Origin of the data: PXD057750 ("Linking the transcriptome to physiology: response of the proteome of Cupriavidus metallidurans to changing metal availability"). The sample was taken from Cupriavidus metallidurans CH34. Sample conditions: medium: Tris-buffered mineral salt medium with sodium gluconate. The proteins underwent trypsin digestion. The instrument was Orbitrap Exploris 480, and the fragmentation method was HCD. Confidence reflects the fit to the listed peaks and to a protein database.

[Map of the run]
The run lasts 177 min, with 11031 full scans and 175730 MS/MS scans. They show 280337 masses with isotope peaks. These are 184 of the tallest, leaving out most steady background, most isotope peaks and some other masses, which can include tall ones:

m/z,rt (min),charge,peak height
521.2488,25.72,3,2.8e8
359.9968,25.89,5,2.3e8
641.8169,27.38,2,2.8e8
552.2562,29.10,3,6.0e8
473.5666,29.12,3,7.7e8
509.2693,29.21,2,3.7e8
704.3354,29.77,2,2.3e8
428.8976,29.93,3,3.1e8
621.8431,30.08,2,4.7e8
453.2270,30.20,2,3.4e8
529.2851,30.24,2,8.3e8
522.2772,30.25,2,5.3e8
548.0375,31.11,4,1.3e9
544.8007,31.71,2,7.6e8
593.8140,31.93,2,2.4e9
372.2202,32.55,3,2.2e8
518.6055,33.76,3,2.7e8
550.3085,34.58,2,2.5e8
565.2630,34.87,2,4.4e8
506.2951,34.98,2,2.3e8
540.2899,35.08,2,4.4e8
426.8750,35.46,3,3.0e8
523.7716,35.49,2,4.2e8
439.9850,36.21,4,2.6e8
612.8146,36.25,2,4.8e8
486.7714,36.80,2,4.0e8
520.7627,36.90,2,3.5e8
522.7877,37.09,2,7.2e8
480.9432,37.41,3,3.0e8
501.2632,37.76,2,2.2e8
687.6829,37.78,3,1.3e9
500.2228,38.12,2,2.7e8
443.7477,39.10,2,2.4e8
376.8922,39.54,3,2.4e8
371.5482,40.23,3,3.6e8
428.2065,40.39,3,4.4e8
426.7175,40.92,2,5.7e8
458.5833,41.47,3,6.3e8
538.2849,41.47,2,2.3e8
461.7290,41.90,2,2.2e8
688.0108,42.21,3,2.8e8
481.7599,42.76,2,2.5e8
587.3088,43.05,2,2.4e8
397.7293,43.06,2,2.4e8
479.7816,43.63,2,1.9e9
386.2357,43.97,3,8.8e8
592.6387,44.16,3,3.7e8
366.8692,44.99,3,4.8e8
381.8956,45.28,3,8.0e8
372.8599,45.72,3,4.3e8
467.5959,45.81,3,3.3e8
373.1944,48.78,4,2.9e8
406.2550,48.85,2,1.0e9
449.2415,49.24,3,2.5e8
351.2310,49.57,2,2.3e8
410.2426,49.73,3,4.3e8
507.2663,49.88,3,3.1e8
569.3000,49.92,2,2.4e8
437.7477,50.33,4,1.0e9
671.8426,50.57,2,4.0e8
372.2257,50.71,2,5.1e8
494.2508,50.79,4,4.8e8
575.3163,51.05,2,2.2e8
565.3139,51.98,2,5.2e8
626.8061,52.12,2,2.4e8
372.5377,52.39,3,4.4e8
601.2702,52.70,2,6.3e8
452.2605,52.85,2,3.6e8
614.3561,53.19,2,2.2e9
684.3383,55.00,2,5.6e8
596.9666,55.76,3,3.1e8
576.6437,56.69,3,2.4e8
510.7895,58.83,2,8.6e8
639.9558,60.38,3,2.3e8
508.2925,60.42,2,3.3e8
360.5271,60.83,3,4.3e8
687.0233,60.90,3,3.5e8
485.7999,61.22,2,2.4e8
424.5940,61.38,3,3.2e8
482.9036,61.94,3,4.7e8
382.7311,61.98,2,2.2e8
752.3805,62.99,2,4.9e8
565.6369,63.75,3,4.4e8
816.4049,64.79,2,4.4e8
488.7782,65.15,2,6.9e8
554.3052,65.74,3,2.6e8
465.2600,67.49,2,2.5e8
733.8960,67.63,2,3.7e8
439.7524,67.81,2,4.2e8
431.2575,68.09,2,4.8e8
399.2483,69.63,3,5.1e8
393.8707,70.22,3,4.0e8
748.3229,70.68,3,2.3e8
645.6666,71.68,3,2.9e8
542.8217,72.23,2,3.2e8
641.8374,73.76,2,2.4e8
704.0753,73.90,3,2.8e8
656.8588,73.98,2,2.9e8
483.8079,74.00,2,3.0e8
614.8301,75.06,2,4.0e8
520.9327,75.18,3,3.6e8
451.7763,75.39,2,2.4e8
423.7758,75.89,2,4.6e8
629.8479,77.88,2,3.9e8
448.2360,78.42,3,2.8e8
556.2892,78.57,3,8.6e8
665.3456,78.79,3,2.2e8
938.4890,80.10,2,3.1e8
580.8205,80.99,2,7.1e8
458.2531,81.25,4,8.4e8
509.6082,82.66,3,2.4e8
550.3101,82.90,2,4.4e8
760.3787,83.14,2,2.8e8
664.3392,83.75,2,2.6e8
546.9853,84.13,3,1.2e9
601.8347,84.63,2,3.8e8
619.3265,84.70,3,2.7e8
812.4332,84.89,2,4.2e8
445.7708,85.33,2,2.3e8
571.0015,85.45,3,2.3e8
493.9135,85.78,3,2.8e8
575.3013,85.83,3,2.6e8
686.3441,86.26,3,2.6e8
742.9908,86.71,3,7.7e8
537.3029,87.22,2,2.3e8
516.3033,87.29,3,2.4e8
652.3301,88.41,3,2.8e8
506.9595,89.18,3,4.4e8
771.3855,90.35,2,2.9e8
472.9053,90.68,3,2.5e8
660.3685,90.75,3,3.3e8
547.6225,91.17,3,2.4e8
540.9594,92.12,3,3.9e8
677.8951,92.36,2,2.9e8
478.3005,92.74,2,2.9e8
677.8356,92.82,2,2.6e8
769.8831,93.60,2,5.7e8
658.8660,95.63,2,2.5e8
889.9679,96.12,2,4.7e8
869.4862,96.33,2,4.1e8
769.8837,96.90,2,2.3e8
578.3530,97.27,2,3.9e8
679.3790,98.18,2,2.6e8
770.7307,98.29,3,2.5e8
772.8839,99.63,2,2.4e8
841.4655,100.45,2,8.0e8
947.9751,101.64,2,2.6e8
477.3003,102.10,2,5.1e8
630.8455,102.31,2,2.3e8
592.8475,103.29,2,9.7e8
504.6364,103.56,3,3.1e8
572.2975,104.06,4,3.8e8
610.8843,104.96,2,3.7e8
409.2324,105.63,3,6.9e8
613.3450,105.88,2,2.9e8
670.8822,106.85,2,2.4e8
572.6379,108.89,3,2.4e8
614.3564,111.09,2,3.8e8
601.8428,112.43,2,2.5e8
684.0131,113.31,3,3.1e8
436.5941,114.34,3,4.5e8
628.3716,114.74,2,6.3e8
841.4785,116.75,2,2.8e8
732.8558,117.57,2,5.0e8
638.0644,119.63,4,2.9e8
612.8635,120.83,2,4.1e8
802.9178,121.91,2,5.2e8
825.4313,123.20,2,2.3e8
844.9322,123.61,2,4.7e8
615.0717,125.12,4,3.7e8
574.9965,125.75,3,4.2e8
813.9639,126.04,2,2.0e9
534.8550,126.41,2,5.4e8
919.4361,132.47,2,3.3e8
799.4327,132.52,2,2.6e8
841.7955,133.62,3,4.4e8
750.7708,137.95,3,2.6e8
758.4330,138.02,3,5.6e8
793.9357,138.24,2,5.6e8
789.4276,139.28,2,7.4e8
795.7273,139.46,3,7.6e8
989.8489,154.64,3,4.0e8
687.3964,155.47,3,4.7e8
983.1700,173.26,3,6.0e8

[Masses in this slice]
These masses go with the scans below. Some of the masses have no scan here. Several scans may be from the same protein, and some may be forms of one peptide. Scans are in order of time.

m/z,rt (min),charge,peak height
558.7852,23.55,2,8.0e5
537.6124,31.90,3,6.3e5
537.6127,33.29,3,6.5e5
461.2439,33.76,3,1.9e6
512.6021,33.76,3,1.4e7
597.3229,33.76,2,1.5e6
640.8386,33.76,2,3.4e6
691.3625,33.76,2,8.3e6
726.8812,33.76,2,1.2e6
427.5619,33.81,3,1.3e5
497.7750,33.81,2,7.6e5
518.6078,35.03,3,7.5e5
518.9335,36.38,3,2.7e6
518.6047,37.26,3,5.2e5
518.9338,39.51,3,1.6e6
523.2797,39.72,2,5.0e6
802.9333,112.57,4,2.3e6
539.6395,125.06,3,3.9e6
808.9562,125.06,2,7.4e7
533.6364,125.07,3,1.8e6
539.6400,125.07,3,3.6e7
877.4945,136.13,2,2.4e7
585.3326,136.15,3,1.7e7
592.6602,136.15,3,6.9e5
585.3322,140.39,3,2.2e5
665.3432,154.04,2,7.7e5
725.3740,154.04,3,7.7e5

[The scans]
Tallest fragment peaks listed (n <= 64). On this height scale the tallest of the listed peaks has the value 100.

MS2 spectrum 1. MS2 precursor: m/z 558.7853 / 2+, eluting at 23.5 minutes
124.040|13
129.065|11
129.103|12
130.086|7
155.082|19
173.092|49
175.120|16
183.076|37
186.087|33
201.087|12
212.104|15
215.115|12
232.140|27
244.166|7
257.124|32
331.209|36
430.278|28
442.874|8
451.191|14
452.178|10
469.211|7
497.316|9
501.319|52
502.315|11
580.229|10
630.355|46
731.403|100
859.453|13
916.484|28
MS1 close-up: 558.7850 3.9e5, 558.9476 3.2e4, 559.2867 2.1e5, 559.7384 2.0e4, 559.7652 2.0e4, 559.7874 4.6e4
Fragment ions:
y7 731.403
y5 501.319
a2 173.092
y6 630.355
b2-18 183.076
y3 331.209
internal GQ 186.087
internal AGQ 257.124
y9 916.484
y4 430.278
y2 232.140
y1 175.120
y8 859.453
y2-17 215.115
b2 201.087
internal AG 129.065
b5-18 469.211
Possible sequences:
1) EAGQTEAVVGR - secure, 99%
Protein: Triosephosphate isomerase (cbbJ2, Q1LPW5)

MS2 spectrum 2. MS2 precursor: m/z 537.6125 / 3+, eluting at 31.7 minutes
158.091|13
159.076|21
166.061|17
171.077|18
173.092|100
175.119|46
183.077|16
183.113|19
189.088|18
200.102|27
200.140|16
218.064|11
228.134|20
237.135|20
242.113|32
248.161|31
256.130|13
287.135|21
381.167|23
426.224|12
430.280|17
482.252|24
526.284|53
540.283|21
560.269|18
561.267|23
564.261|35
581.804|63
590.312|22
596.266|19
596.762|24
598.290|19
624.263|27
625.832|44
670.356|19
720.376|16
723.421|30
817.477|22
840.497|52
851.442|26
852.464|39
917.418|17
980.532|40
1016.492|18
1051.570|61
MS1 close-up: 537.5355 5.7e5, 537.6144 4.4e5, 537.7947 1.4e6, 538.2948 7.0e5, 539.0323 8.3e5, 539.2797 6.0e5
Fragment ions:
b2 173.092
y10-17^2 581.804
y9 1051.570
y9^2 526.284
y1 175.119
y11^2 625.832
y8 980.532
y7 852.464
y6 723.421
internal AQ 200.102
y8-17^2 482.252
y10^2 590.312
internal SAQ 287.135
internal SA 159.076
internal TS-18 171.077
b6 560.269
internal TS 189.088
y4 430.280
y1-17 158.091
b3-18 256.130
Possible sequences:
1) TATSAQAQEVH(+57.02)AALR - favoured, 70%
2) something unlisted - outside chance, 30%
Protein: Triosephosphate isomerase (cbbJ2, Q1LPW5), if the peptide is right

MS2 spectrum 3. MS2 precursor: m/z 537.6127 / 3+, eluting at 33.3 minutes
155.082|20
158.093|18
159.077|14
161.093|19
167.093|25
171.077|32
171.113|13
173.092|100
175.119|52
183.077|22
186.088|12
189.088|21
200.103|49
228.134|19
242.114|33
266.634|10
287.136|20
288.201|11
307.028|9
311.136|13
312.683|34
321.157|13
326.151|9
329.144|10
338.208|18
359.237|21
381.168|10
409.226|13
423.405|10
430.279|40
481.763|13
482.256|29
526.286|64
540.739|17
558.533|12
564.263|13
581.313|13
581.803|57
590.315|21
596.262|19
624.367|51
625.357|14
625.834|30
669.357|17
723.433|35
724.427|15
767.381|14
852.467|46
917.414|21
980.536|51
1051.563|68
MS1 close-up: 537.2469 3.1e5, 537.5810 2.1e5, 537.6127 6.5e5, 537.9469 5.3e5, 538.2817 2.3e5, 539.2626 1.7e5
Fragment ions:
b2 173.092
y9 1051.563
y9^2 526.286
y10-17^2 581.803
y1 175.119
y8 980.536
y5 624.367
internal AQ 200.103
y7 852.467
y4 430.279
y6 723.433
y5^2 312.683
internal TS-18 171.077
y11^2 625.834
y8-17^2 482.256
y10^2 590.315
y3 359.237
internal TS 189.088
b2-18 155.082
internal SAQ 287.136
internal TS-28 161.093
y1-17 158.093
y12^2 669.357
internal SA 159.077
y10-18^2 581.313
y8-18^2 481.763
internal AQE-18 311.136
y2 288.201
internal AQE 329.144
Possible sequences:
1) TATSAQAQEVH(+57.02)AALR - probable, 90%
Protein: Triosephosphate isomerase (cbbJ2, Q1LPW5)

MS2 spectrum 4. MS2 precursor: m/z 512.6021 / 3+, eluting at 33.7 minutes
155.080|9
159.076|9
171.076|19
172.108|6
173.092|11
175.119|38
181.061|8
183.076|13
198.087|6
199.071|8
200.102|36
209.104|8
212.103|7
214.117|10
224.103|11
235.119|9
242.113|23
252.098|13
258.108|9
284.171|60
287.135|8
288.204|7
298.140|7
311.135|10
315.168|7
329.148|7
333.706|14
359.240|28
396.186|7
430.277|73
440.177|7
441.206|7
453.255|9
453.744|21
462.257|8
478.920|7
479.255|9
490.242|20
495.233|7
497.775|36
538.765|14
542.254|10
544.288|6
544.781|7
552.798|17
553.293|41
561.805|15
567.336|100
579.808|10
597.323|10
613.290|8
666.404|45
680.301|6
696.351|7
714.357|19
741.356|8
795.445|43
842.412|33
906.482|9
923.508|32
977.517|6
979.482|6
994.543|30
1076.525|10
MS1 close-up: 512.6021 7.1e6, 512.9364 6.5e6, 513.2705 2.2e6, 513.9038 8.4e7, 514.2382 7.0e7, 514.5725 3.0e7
Fragment ions:
y5 567.336
y4 430.277
y5^2 284.171
y6 666.404
y7 795.445
y10-17^2 553.293
y1 175.119
internal AQ 200.102
y9^2 497.775
y8 923.508
y9 994.543
y3 359.240
internal AT(-18.01)S 242.113
y8-17^2 453.744
internal T(-18.01)S 171.076
y10-18^2 552.798
y10^2 561.805
y6^2 333.706
b2 173.092
internal AT(-18.01)S-18 224.103
internal AQE-18 311.135
y11^2 597.323
b6 542.254
internal QE 258.108
y8-18^2 453.255
y8-17 906.482
internal SA 159.076
y14^3 iso1 479.255
b2-18 155.080
b7 613.290
internal SAQ 287.135
b8 741.356
y8^2 462.257
internal HA 209.104
b5-18 396.186
y2 288.204
y14^3 478.920
internal AQE 329.148
internal AQ-28 172.108
y9-17 977.517
Possible sequences:
1) TAT(-18.01)SAQAQEVHAALR - uncertain, 45%
2) TATS(-18.01)AQAQEVHAALR - outside chance, 25%
3) T(-18.01)ATSAQAQEVHAALR - outside chance, 15%
Protein: Triosephosphate isomerase (cbbJ2, Q1LPW5)

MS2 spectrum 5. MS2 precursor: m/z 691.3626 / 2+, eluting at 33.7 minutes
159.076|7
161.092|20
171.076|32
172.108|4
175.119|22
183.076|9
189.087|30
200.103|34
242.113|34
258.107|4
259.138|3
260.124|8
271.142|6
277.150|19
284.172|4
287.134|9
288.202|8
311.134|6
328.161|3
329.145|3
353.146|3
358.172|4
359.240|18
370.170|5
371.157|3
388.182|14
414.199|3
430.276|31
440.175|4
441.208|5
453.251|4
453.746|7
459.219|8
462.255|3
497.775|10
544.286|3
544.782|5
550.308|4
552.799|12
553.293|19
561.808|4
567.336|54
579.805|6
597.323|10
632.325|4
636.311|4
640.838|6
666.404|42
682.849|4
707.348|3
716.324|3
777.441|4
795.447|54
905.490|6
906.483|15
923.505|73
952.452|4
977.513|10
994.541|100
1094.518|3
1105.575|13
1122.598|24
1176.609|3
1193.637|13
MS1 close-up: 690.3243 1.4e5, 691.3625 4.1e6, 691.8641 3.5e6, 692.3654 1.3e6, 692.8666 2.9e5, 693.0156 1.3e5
Compared with scan 3, the neutral mass is about 229.11 Da lighter. Recurring here: that scan's y1, y2, y3 and y4.
Fragment ions:
y9 994.541
y8 923.505
y7 795.447
y5 567.336
y6 666.404
b3-18 242.113
internal AQ 200.103
b2-18 171.076
y4 430.276
b2 189.087
y10 1122.598
y1 175.119
a2 161.092
y10-17^2 553.293
y3 359.240
y8-17 906.483
b4 388.182
y10-17 1105.575
y11 1193.637
y10-18^2 552.799
y9-17 977.513
y11^2 597.323
y9^2 497.775
internal SAQ 287.134
b5 459.219
y2 288.202
b3 260.124
y8-17^2 453.746
internal SA 159.076
internal AQE-18 311.134
y12^2 640.838
internal AQA 271.142
y8-18 905.490
b5-18 441.208
b4-18 370.170
y8-18^2 453.251
prec-17^2 682.849
internal AQ-28 172.108
internal QE 258.107
y10^2 561.808
y12-17^2 632.325
internal SAQA 358.172
y5-17 550.308
b9 952.452
y7-18 777.441
b4-17 371.157
y8^2 462.255
y11-17 1176.609
internal QAQ 328.161
b11 1094.518
internal AQE 329.145
b7 716.324
Possible sequences:
1) TSAQAQEVHAALR - secure, 99%
Protein: Triosephosphate isomerase (cbbJ2, Q1LPW5)

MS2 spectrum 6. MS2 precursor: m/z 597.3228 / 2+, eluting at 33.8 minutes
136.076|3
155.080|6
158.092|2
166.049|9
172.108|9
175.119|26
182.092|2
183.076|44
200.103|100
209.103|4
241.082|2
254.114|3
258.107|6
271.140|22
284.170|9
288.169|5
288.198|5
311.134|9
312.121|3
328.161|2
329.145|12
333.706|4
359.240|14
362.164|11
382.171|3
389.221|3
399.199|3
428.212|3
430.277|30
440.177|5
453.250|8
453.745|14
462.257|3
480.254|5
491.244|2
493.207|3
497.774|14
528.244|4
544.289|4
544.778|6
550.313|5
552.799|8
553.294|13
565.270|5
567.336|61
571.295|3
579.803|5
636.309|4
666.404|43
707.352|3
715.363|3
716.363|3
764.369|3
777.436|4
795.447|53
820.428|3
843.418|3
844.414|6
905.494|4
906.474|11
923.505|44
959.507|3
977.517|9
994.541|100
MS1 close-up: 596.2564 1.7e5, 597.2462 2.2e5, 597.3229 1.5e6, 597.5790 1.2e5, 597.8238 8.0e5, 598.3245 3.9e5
Against scan 5, the neutral mass is about 188.08 Da lighter. The two peak together, so the shorter may have broken off the longer in the ion source. Shared peaks include scan 5's y4, y5, y6, y7, y8, y8^2, y9 and y9^2. Moved by the same mass: that scan's b4 to 200.103 (b2 here), b5 to 271.140 (b3 here), b7 to 528.244 (b5 here), b9 to 764.369 (b7 here).
Fragment ions:
y9 994.541
b2 200.103
y5 567.336
y7 795.447
b2-17 183.076
y8 923.505
y6 666.404
y4 430.277
y1 175.119
b3 271.140
y9^2 497.774
y8-17^2 453.745
y3 359.240
y10-17^2 553.294
internal AQE 329.145
y8-17 906.474
y5^2 284.170
a2 172.108
internal AQE-18 311.134
y9-17 977.517
y8-18^2 453.250
y10-18^2 552.799
internal QE 258.107
y5-17 550.313
y7-18 777.436
y8-18 905.494
y6^2 333.706
internal HA 209.103
b5 528.244
b4 399.199
b4-17 382.171
b7 764.369
b3-17 254.114
y7-18^2 389.221
internal AQEV 428.212
y8^2 462.257
y1-17 158.092
internal QAQ 328.161
b2-18 182.092
Possible sequences:
1) AQAQEVHAALR - secure, 99%
Protein: Triosephosphate isomerase (cbbJ2, Q1LPW5)

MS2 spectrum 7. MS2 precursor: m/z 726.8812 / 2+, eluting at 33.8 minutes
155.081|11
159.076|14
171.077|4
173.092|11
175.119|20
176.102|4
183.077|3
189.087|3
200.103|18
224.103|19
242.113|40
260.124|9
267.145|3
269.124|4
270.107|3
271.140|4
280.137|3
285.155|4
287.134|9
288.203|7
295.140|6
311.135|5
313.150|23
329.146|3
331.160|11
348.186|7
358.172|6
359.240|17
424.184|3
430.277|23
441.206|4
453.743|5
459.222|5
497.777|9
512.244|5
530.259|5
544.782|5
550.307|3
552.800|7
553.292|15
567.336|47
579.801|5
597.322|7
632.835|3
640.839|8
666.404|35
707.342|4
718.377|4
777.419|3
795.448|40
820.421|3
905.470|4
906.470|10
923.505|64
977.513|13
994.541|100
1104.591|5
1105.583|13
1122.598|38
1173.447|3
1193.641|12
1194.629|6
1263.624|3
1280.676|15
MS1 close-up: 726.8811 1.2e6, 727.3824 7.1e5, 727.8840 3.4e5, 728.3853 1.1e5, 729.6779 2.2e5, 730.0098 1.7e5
Relative to scan 5, this peptide measures about 71.04 Da heavier. The two peak together, so the shorter may have broken off the longer in the ion source. Recurring here: that scan's y7, y8, y9, y9^2, y10, y11, y11^2 and y12^2. Moved by the same mass: scan 5's b2 to 260.124 (b3 here), b3 to 331.160 (b4 here), b4 to 459.222 (b5 here), b5 to 530.259 (b6 here).
Fragment ions:
y9 994.541
y8 923.505
y5 567.336
b3-18 242.113
y7 795.448
y10 1122.598
y6 666.404
y4 430.277
b4-18 313.150
y1 175.119
internal AQ 200.103
y3 359.240
y10-17^2 553.292
y12 1280.676
internal SA 159.076
y10-17 1105.583
y9-17 977.513
y11 1193.641
b2-18 155.081
b2 173.092
b4 331.160
y8-17 906.470
b3 260.124
y9^2 497.777
internal SAQ 287.134
y12^2 640.839
y10-18^2 552.800
y11^2 597.322
y2 288.203
internal SAQA 358.172
b10^2 512.244
internal AQE-18 311.135
b5 459.222
y8-17^2 453.743
y10-18 1104.591
b6 530.259
internal SAQ-18 269.124
internal TS-18 171.077
internal AQA 271.140
b5-18 441.206
y5-17 550.307
internal TS 189.087
internal AQE 329.146
Possible sequences:
1) ATSAQAQEVHAALR - secure, 99%
Protein: Triosephosphate isomerase (cbbJ2, Q1LPW5)

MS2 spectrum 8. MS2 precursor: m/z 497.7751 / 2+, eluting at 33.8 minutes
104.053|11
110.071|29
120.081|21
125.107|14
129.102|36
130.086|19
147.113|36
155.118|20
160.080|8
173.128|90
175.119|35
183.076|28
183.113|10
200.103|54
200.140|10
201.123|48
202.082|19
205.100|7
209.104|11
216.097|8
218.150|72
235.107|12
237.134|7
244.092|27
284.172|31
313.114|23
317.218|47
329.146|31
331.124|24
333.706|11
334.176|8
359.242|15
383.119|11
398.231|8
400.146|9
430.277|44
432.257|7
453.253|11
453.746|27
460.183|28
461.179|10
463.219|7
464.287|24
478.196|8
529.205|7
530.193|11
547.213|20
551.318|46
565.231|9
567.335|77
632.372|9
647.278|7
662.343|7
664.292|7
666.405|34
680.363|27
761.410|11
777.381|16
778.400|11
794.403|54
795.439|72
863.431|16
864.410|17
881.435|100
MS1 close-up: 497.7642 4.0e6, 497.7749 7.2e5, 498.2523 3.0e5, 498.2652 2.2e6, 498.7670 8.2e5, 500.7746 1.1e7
Relative to scan 6, this peptide measures about 199.10 Da lighter. The peaks in common include scan 6's b2, y1, y3, y4, y5, y5^2, y6 and y6^2. Moved by the same mass, divided by the ion's charge: that scan's b5 to 329.146 (b3 here), y9^2 to 398.231 (y7^2 here).
Fragment ions:
y5 567.335
b2 200.103
y4 430.277
y1 175.119
y6 666.405
y5^2 284.172
b3 329.146
immonium H 110.071
b2-17 183.076
y8-17^2 453.746
y3 359.242
y8-18^2 453.253
y6^2 333.706
y7^2 398.231
Possible sequences:
1) AQEVHAALR - secure, 99%
Protein: Triosephosphate isomerase (cbbJ2, Q1LPW5)

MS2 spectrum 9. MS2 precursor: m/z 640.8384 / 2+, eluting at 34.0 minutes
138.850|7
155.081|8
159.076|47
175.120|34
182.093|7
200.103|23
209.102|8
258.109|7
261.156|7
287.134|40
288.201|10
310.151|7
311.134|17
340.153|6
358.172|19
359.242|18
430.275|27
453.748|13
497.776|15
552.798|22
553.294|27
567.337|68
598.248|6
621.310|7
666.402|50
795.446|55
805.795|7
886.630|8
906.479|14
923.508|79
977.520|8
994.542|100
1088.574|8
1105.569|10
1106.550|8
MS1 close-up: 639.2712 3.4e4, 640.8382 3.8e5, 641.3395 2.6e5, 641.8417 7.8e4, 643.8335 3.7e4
Compared with scan 6, this peptide measures about 87.03 Da heavier. The two peak together, so the shorter may have broken off the longer in the ion source. The peaks in common include that scan's y3, y4, y5, y6, y7, y8, y9 and y9^2. Moved by the same mass: scan 6's b2 to 287.134 (b3 here), b3 to 358.172 (b4 here).
Fragment ions:
y9 994.542
y8 923.508
y5 567.337
y7 795.446
y6 666.402
b2 159.076
b3 287.134
y1 175.120
y4 430.275
y10-17^2 553.294
internal AQ 200.103
y10-18^2 552.798
b4 358.172
y3 359.242
y9^2 497.776
y8-17 906.479
y8-17^2 453.748
y10-17 1105.569
y2 288.201
y9-17 977.520
internal HA 209.102
b11 1106.550
internal QE 258.109
b6-17 598.248
Possible sequences:
1) SAQAQEVHAALR - secure, 99%
Protein: Triosephosphate isomerase (cbbJ2, Q1LPW5)

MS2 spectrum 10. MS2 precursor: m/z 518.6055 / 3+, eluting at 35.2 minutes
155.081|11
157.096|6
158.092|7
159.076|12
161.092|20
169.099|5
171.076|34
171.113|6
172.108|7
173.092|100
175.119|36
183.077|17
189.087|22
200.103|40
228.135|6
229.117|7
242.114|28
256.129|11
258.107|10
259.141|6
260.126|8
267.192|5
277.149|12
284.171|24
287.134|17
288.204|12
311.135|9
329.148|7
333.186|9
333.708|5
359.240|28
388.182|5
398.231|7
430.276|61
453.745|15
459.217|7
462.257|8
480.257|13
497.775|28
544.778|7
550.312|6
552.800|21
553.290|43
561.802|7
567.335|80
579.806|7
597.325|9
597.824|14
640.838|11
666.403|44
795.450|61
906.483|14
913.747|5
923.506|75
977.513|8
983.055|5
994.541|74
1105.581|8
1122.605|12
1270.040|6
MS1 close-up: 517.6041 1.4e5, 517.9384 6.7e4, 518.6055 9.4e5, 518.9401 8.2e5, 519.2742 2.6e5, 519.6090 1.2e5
Compared with scan 3, the neutral mass is about 57.02 Da lighter. Shared peaks include that scan's b2, y1, y2, y3 and y4. Moved by the same mass, divided by the ion's charge: that scan's y5 to 567.335, y5^2 to 284.171, y6 to 666.403, y7 to 795.450, y8 to 923.506.
Fragment ions:
b2 173.092
y5 567.335
y8 923.506
y9 994.541
y4 430.276
y7 795.450
y6 666.403
y10-17^2 553.290
internal AQ 200.103
y1 175.119
internal TS-18 171.076
y9^2 497.775
y3 359.240
internal ATS-18 242.114
y5^2 284.171
internal TS 189.087
y10-18^2 552.800
internal TS-28 161.092
internal SAQ 287.134
y8-17^2 453.745
y8-17 906.483
y2 288.204
internal SA 159.076
y10 1122.605
b3-18 256.129
y12^2 640.838
b2-18 155.081
internal QE 258.107
internal AQE-18 311.135
y11^2 597.325
y9-17 977.513
y10-17 1105.581
y8^2 462.257
internal ATS 260.126
y1-17 158.092
internal AQ-28 172.108
internal EV 229.117
y10^2 561.802
y7^2 398.231
internal AQE 329.148
y5-17 550.312
y6^2 333.708
internal TSAQ 388.182
Possible sequences:
1) TATSAQAQEVHAALR - secure, 99%
Protein: Triosephosphate isomerase (cbbJ2, Q1LPW5)

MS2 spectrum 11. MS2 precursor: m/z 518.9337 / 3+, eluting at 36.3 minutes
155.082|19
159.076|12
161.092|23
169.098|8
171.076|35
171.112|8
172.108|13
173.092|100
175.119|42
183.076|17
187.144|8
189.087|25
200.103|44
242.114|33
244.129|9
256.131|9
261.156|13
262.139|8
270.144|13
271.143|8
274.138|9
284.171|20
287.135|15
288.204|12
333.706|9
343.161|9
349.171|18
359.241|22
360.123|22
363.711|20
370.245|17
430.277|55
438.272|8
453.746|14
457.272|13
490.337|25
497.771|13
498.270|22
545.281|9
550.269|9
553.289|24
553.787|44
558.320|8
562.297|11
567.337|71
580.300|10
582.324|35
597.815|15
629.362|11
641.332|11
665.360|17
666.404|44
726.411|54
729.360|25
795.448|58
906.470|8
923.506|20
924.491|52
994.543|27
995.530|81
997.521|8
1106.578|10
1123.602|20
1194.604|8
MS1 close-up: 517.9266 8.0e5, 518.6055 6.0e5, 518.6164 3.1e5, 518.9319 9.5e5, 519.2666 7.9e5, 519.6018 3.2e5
Against scan 10, the neutral mass is about 0.98 Da heavier. Recurring here: that scan's y2, y3, y4, y5, y5^2, y6, y6^2 and y7. Moved by the same mass, divided by the ion's charge: that scan's y8 to 924.491, y9 to 995.530, y9^2 to 498.270, y10^2 to 562.297, y11^2 to 597.815.
Fragment ions:
b2 173.092
y9 995.530
y5 567.337
y7 795.448
y4 430.277
y8 924.491
y10-17^2 553.787
internal AQ 200.103
y6 666.404
y1 175.119
internal TS-18 171.076
internal TS 189.087
y10-18^2 553.289
internal TS-28 161.092
y9^2 498.270
y3 359.241
y5^2 284.171
b2-18 155.082
internal SAQ 287.135
y11^2 597.815
y8-18^2 453.746
internal AQ-28 172.108
y2 288.204
internal SA 159.076
y10^2 562.297
y12^2 641.332
b3 274.138
y6^2 333.706
b4-18 343.161
b3-18 256.131
internal AQA 271.143
Possible sequences:
1) TATSAQAQ(+0.98)EVHAALR - favoured, 80%
2) TATSAQ(+0.98)AQEVHAALR - outside chance, 15%
Protein: Triosephosphate isomerase (cbbJ2, Q1LPW5)

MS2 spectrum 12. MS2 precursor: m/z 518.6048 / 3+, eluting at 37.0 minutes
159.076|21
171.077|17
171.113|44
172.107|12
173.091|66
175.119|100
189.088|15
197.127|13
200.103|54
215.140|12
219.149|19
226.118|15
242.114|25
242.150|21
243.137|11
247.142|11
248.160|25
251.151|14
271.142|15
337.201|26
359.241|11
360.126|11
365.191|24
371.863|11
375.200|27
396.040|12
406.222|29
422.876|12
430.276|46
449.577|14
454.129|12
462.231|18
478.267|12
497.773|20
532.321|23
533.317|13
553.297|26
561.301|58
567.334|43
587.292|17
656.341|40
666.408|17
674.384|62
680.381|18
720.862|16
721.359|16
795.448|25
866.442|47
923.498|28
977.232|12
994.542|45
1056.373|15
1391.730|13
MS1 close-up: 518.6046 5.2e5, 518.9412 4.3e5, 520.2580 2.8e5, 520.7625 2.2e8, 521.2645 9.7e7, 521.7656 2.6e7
Same precursor as scan 10, but 2 min later. The peaks in common include scan 10's y3, y4, y5, y6, y7, y8, y9 and y9^2.
Fragment ions:
y1 175.119
b2 173.091
y4 430.276
y9 994.542
y5 567.334
y8 923.498
y10-17^2 553.297
y7 795.448
y9^2 497.773
y6 666.408
internal AQA 271.142
y3 359.241
Possible sequences:
1) TATSAQAQEVHAALR - secure, 99%
Protein: Triosephosphate isomerase (cbbJ2, Q1LPW5)

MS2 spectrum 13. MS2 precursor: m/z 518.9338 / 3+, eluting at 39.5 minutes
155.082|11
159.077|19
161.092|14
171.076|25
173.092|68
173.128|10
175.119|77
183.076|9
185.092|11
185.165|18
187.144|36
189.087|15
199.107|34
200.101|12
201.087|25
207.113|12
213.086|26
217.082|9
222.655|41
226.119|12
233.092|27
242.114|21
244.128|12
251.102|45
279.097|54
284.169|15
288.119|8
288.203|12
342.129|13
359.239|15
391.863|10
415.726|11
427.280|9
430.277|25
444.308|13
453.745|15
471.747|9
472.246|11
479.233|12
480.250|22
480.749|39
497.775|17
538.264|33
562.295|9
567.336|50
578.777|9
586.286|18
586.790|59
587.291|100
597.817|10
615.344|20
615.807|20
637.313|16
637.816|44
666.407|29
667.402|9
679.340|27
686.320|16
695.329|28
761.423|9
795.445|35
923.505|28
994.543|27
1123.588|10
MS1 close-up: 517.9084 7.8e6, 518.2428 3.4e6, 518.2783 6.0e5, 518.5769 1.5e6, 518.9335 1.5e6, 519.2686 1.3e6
Against scan 10, the neutral mass is about 0.98 Da heavier. Recurring here: scan 10's y4, y5, y5^2, y6, y7, y8, y9 and y9^2. Shifted by that mass, divided by the ion's charge: scan 10's y10 to 1123.588, y10^2 to 562.295, y11^2 to 597.817.
Fragment ions:
y1 175.119
b2 173.092
y5 567.336
y7 795.445
y6 666.407
y8 923.505
y9 994.543
y4 430.277
y9^2 497.775
y8-17^2 453.745
y3 359.239
y5^2 284.169
y2 288.203
b2-18 155.082
y10 1123.588
y11^2 597.817
y10^2 562.295
internal SAQ(+0.98) 288.119
Possible sequences:
1) TATSAQ(+0.98)AQEVHAALR - secure, 99%
Protein: Triosephosphate isomerase (cbbJ2, Q1LPW5)

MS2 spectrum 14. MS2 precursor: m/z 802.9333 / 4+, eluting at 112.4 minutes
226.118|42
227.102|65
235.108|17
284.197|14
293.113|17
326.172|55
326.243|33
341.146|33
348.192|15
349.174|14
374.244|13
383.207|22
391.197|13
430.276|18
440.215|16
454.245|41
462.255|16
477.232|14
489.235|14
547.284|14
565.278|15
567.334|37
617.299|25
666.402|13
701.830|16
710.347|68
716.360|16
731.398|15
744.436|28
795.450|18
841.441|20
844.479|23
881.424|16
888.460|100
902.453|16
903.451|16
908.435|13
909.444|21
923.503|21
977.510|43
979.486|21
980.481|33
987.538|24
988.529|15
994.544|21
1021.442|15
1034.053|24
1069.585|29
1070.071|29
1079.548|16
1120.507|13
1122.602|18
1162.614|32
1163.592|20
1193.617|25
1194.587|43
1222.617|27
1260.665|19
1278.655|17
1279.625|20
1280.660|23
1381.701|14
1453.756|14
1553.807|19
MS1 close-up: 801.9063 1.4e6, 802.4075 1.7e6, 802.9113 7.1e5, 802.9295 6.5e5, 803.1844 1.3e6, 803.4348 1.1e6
Compared with scan 10, this peptide measures about 1654.91 Da heavier. Shared peaks include scan 10's y4, y5, y6, y7, y8, y8^2, y9 and y10.
Fragment ions:
internal EPV 326.172
y19^2 977.510
internal PVWA 454.245
y5 567.334
b3 326.243
y22^2 1162.614
y21^2 1069.585
y11 1193.617
y20^2 1034.053
y12 1280.660
internal PVW 383.207
y9 994.544
y8 923.503
y24^2 1260.665
y15 1553.807
y7 795.450
y10 1122.602
y4 430.276
y8^2 462.255
internal LAY 348.192
internal LAYE 477.232
internal VLA 284.197
internal YEPV 489.235
y13 1381.701
y6 666.402
Possible sequences:
1) IVLAYEPVWAIGTGK(+57.02)TATSAQAQEVHAALR - favoured, 65%
2) something unlisted - outside chance, 35%
Protein: Triosephosphate isomerase (cbbJ2, Q1LPW5), if the peptide is right

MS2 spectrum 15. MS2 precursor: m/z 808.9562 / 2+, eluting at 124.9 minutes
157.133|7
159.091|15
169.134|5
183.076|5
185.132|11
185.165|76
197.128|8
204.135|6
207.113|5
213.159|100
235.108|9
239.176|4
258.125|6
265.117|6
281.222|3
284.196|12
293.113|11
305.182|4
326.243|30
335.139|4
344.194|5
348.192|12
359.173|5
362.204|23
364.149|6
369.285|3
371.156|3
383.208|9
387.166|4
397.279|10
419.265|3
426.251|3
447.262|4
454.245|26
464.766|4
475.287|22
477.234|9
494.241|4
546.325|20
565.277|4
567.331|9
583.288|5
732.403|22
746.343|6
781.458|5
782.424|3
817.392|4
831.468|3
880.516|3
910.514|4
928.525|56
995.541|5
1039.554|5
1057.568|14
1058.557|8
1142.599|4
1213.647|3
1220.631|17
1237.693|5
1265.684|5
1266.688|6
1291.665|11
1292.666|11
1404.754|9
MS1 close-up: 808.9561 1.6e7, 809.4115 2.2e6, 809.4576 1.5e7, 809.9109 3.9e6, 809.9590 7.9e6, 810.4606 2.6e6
Fragment ions:
b2 213.159
a2 185.165
y9 928.525
b3 326.243
internal PVWA 454.245
y4 362.204
y7 732.403
y5 475.287
y6 546.325
y11 1220.631
immonium W 159.091
y10 1057.568
internal LAY 348.192
internal VLA 284.196
y12 iso1 1292.666
y12 1291.665
internal YE 293.113
b4 397.279
internal PVW 383.208
internal AY 235.108
internal PVWAI 567.331
internal LAYE 477.234
y13 1404.754
internal PV 197.128
internal YE-28 265.117
internal AYE 364.149
y2 204.135
internal WA 258.125
y10-18 1039.554
internal AY-28 207.113
y4-18 344.194
internal PV-28 169.134
b11-18 1237.693
y9-18 910.514
y3 305.182
internal VLAY 447.262
y9^2 464.766
a4 369.285
y8 831.468
Possible sequences:
1) IVLAYEPVWAIGTGK - secure, 99%
Protein: Triosephosphate isomerase (cbbJ2, Q1LPW5)

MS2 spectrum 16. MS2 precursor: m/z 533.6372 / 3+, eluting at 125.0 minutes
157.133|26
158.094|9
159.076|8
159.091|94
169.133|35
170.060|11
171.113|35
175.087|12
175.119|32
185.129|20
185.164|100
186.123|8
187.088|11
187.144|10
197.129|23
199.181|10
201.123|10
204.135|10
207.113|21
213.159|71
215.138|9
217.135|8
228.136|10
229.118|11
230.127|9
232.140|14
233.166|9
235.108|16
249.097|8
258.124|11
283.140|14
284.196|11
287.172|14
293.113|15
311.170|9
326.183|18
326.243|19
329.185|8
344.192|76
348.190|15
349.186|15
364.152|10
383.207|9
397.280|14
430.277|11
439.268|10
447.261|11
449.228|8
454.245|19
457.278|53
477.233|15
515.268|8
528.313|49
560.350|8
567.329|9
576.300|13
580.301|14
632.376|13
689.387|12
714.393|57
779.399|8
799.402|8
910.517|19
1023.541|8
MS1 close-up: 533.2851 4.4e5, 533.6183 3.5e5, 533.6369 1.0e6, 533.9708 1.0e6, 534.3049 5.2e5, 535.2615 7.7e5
Compared with scan 15, the neutral mass is about 18.01 Da lighter. Recurring here: scan 15's b2, b3, b4 and y2. Shifted by that mass: that scan's y3 to 287.172, y4 to 344.192, y5 to 457.278, y6 to 528.313, y7 to 714.393.
Fragment ions:
a2 185.164
immonium W 159.091
y4 344.192
b2 213.159
y7 714.393
y5 457.278
y6 528.313
internal IG 171.113
internal PV-28 169.133
internal LA-28 157.133
internal PV 197.129
internal AY-28 207.113
internal LA 185.129
b3 326.243
internal PVWA 454.245
y9 910.517
y4-18 326.183
internal AY 235.108
internal LAY 348.190
y7-17^2 349.186
internal LAYE 477.233
internal YE 293.113
b4 397.280
y3 287.172
b6 689.387
internal WA 258.124
internal VLA 284.196
internal VLAY 447.261
y2 204.135
y5-18 439.268
internal AYE 364.152
internal PVW 383.207
internal PVWAI 567.329
internal IGT(-18.01)G 311.170
internal WA-28 230.127
b5 560.350
y2-18 186.123
Possible sequences:
1) IVLAYEPVWAIGT(-18.01)GK - probable, 90%
Protein: Triosephosphate isomerase (cbbJ2, Q1LPW5)

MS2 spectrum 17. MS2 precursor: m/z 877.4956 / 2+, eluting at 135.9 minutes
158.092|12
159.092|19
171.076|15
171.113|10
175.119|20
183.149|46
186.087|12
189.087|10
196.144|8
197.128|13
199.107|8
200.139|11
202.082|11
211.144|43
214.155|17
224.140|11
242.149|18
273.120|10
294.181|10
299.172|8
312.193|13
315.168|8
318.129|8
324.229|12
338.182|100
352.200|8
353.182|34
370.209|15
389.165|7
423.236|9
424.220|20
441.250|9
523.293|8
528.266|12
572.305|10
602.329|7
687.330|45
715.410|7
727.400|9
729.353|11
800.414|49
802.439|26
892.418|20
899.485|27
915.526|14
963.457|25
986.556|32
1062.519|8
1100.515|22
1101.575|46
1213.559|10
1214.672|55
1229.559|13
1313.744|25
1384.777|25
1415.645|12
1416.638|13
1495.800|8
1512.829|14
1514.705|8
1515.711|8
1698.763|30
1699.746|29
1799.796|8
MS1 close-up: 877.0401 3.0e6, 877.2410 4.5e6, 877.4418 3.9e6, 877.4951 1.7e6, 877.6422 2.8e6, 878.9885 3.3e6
Fragment ions:
y11 1214.672
y10 1101.575
b3-17 353.182
y9 986.556
y7 802.439
y12 1313.744
y13 1384.777
y1 175.119
b4-17 424.220
b2 242.149
a2 214.155
b3 370.209
y14 1512.829
y8 915.526
y1-17 158.092
b2-18 224.140
b4-18 423.236
b4 441.250
b3-18 352.200
internal QAV 299.172
b5-17 523.293
y14-17 1495.800
y5 602.329
y6 715.410
Possible sequences:
1) QLQAVLDALSIEQLGR - secure, 99%
Protein: Triosephosphate isomerase (cbbJ2, Q1LPW5)

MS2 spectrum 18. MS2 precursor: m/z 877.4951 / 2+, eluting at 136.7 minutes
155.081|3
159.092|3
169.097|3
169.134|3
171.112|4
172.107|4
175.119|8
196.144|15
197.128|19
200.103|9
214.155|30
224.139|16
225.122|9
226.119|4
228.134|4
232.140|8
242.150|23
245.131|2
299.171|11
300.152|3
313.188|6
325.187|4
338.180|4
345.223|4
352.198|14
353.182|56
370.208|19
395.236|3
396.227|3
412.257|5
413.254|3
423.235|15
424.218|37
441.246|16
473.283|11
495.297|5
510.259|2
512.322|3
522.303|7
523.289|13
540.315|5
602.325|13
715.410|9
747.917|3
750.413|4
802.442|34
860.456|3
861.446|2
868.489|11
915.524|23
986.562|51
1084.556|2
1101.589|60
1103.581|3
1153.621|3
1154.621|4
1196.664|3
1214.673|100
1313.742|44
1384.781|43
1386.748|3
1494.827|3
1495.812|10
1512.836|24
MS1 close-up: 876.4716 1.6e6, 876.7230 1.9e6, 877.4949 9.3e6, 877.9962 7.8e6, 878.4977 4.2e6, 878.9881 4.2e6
Same precursor as scan 17. Shared peaks include that scan's y7, y8, y9, y10, y11, y12, y13 and y14.
Fragment ions:
y11 1214.673
y10 1101.589
b3-17 353.182
y9 986.562
y12 1313.742
y13 1384.781
b4-17 424.218
y7 802.442
a2 214.155
y14 1512.836
b2 242.150
y8 915.524
b3 370.208
b2-18 224.139
b4 441.246
b4-18 423.235
b3-18 352.198
y5 602.325
b5-17 523.289
internal QAV 299.171
prec-18^2 868.489
y4 473.283
y14-17 1495.812
b2-17 225.122
y6 715.410
internal QA 200.103
y1 175.119
y2 232.140
b5-18 522.303
internal LQA 313.188
b5 540.315
internal LQAV 412.257
y3 345.223
internal QA-28 172.107
b7-18 750.413
internal AV 171.112
a5 512.322
internal LDA 300.152
y14-18^2 747.917
y11-18 1196.664
y14-18 1494.827
y10-17 1084.556
Possible sequences:
1) QLQAVLDALSIEQLGR - secure, 99%
Protein: Triosephosphate isomerase (cbbJ2, Q1LPW5)

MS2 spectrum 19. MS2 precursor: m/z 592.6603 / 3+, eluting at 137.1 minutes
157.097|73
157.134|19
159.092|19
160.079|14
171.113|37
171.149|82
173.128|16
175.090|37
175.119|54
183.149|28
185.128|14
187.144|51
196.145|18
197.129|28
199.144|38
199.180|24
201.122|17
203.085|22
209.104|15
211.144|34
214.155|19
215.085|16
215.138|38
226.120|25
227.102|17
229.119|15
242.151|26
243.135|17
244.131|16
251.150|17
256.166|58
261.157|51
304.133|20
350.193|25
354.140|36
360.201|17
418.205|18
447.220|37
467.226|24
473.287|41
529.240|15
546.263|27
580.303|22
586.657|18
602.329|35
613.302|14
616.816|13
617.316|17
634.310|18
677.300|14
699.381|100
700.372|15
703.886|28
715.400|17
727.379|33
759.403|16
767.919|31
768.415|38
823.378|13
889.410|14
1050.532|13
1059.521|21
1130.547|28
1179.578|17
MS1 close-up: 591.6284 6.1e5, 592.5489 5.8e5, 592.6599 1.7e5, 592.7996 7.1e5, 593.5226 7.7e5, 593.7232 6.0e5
Fragment ions:
y1 175.119
y4 473.287
y14^2 iso1 768.415
y5 602.329
y14^2 767.919
y13^2 703.886
b2 242.151
a2 214.155
prec-18^3 586.657
y6 715.400
y14-17^2 759.403
Possible sequences:
1) QLQAVLDALSIEQLGR with a sodium ion in place of a proton (+21.982 Da) (unlocalised) - uncertain, 40%
2) something unlisted - uncertain, 60%
Protein: Triosephosphate isomerase (cbbJ2, Q1LPW5), if the peptide is right

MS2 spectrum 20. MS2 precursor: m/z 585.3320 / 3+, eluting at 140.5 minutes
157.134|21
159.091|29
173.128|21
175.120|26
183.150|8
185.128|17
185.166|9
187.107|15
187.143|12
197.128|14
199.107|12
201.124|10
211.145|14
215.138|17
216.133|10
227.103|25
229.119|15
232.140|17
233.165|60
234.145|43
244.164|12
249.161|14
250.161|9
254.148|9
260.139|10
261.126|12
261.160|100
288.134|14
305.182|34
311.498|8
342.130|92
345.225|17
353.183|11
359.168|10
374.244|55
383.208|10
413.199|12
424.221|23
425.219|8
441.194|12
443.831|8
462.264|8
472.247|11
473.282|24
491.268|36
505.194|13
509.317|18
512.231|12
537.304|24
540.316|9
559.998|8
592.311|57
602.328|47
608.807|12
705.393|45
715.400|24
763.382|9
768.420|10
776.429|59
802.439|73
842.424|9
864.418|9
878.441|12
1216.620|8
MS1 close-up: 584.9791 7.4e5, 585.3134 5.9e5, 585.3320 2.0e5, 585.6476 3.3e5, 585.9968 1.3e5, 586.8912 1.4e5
The same neutral mass as scan 18, in a different charge state, but 4 min later. Recurring here: that scan's b5, y1, y2, y3, y4, y5, y6 and y7.
Fragment ions:
y7 802.439
y5 602.328
y1 175.120
y4 473.282
y6 715.400
b4-17 424.221
y2 232.140
y3 345.225
b3-17 353.183
b7 768.420
b5 540.316
y13^3 462.264
Possible sequences:
1) QLQAVLDALSIEQLGR - secure, 99%
Protein: Triosephosphate isomerase (cbbJ2, Q1LPW5)

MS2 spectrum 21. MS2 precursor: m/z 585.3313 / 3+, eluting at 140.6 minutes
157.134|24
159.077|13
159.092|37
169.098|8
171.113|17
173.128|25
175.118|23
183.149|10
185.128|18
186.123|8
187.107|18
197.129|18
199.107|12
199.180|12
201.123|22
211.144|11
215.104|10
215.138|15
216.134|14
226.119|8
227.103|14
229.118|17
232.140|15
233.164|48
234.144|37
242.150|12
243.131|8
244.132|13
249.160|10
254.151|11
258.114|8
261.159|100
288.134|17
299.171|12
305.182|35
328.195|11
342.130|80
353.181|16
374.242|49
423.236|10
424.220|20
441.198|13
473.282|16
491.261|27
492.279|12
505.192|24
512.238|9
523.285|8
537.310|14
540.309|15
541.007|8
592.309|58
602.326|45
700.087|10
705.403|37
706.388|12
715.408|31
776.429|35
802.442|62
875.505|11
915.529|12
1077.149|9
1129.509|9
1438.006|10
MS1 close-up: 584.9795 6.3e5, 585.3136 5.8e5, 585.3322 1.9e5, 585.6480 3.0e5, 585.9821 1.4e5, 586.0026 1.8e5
The same precursor as scan 20 and at about the same time. Shared peaks include scan 20's b5, y1, y2, y4, y5, y6 and y7.
Fragment ions:
y7 802.442
y5 602.326
y6 715.408
y1 175.118
b4-17 424.220
b3-17 353.181
y4 473.282
b5 540.309
y2 232.140
b2 242.150
y8 915.529
internal QAV 299.171
y3-17 328.195
b4-18 423.236
b5-17 523.285
Possible sequences:
1) QLQAVLDALSIEQLGR - secure, 99%
Protein: Triosephosphate isomerase (cbbJ2, Q1LPW5)

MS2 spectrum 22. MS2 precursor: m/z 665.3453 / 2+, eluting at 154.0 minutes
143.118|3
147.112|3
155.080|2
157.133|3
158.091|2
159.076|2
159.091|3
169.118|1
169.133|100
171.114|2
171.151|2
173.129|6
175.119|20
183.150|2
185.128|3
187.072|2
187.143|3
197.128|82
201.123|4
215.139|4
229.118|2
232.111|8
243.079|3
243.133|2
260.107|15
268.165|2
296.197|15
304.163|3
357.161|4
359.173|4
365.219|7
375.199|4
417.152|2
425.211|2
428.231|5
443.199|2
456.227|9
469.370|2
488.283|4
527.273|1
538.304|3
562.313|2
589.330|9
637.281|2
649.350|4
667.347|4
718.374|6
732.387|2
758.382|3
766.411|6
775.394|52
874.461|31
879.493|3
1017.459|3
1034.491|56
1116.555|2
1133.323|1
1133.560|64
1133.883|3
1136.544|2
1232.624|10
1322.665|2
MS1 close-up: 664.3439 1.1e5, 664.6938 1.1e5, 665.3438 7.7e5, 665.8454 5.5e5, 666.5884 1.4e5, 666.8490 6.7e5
Fragment ions:
a2 169.133
b2 197.128
y10 1133.560
y9 1034.491
y7 775.394
y8 874.461
y1 175.119
b3 296.197
internal VC(+57.02) 260.107
y11 1232.624
y5 589.330
b4 456.227
internal VC(+57.02)-28 232.111
y6 718.374
a4 428.231
y4 488.283
internal TL 215.139
internal VVC(+57.02) 359.173
y3 375.199
y9-17 1017.459
internal LA-28 157.133
y2 304.163
internal TL-28 187.143
internal LA 185.128
internal GE 187.072
y1-17 158.091
internal GE-28 159.076
Possible sequences:
1) PVVC(+57.02)VGETLAER - secure, 99%
Protein: Triosephosphate isomerase (cbbJ2, Q1LPW5)

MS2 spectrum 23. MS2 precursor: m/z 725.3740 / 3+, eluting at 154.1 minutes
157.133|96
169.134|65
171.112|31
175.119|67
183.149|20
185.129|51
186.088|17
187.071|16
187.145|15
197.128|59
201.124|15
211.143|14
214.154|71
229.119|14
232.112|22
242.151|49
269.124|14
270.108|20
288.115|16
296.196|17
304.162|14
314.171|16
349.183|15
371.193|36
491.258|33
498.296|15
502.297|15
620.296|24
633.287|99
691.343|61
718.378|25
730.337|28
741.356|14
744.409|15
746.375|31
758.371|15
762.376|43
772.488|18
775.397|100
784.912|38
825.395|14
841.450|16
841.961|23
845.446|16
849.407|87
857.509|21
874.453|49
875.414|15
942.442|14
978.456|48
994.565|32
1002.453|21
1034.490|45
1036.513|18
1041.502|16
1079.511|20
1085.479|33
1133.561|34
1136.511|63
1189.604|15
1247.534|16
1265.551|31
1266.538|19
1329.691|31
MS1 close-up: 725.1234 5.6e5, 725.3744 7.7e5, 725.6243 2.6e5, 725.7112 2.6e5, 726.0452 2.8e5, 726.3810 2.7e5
Relative to scan 22, this peptide measures about 844.42 Da heavier. The two peak together, so the shorter may have broken off the longer in the ion source. The peaks in common include that scan's y1, y2, y6, y7, y8, y9 and y10.
Fragment ions:
y7 775.397
b5 633.287
a2 214.154
y1 175.119
y8 874.453
b2 242.151
y9 1034.490
b3 371.193
y10 1133.561
y12 1329.691
b6 746.375
y6 718.378
internal VPV 296.196
internal LAE 314.171
b7 845.446
y7-17 758.371
y2 304.162
Possible sequences:
1) (+57.02)-ALEFDIVPVVC(+57.02)VGETLAER - favoured, 70%
2) something unlisted - outside chance, 30%
Protein: Triosephosphate isomerase (cbbJ2, Q1LPW5), if the peptide is right

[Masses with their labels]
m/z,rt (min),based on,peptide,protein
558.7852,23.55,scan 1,EAGQTEAVVGR,cbbJ2
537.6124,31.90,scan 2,TATSAQAQEVH(+57.02)AALR (uncertain),"cbbJ2, if the peptide is right"
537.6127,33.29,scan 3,TATSAQAQEVH(+57.02)AALR,cbbJ2
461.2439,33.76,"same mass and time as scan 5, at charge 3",TSAQAQEVHAALR,cbbJ2
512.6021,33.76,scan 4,TAT(-18.01)SAQAQEVHAALR (site uncertain),cbbJ2
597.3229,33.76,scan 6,AQAQEVHAALR,cbbJ2
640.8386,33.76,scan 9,SAQAQEVHAALR,cbbJ2
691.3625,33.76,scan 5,TSAQAQEVHAALR,cbbJ2
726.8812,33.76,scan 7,ATSAQAQEVHAALR,cbbJ2
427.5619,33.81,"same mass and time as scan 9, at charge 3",SAQAQEVHAALR,cbbJ2
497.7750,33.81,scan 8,AQEVHAALR,cbbJ2
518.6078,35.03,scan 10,TATSAQAQEVHAALR,cbbJ2
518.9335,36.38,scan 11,TATSAQAQ(+0.98)EVHAALR (site uncertain),cbbJ2
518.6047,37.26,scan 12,TATSAQAQEVHAALR,cbbJ2
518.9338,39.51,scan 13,TATSAQ(+0.98)AQEVHAALR,cbbJ2
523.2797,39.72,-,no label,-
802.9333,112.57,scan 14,IVLAYEPVWAIGTGK(+57.02)TATSAQAQEVHAALR (uncertain),"cbbJ2, if the peptide is right"
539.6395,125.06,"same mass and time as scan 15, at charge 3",IVLAYEPVWAIGTGK,cbbJ2
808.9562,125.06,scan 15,IVLAYEPVWAIGTGK,cbbJ2
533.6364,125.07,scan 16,IVLAYEPVWAIGT(-18.01)GK,cbbJ2
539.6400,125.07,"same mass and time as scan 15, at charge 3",IVLAYEPVWAIGTGK,cbbJ2
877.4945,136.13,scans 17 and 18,QLQAVLDALSIEQLGR,cbbJ2
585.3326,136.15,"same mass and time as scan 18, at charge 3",QLQAVLDALSIEQLGR,cbbJ2
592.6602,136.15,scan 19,QLQAVLDALSIEQLGR with a sodium ion in place of a proton (+21.982 Da); the site is not settled (only a guess),"cbbJ2, if the peptide is right"
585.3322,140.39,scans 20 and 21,QLQAVLDALSIEQLGR,cbbJ2
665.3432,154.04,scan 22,PVVC(+57.02)VGETLAER,cbbJ2
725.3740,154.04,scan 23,(+57.02)-ALEFDIVPVVC(+57.02)VGETLAER (uncertain),"cbbJ2, if the peptide is right"

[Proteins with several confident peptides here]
- Scans 1, 3, 4, 5, 6, 7, 8, 9, 10, 11, 12, 13, 15, 16, 17, 18, 20, 21 and 22: 10 peptides of Triosephosphate isomerase (cbbJ2, Q1LPW5). These scans cover residues 120-188 of its 245 residues. Scans 2, 14, 19 and 23 may belong here too.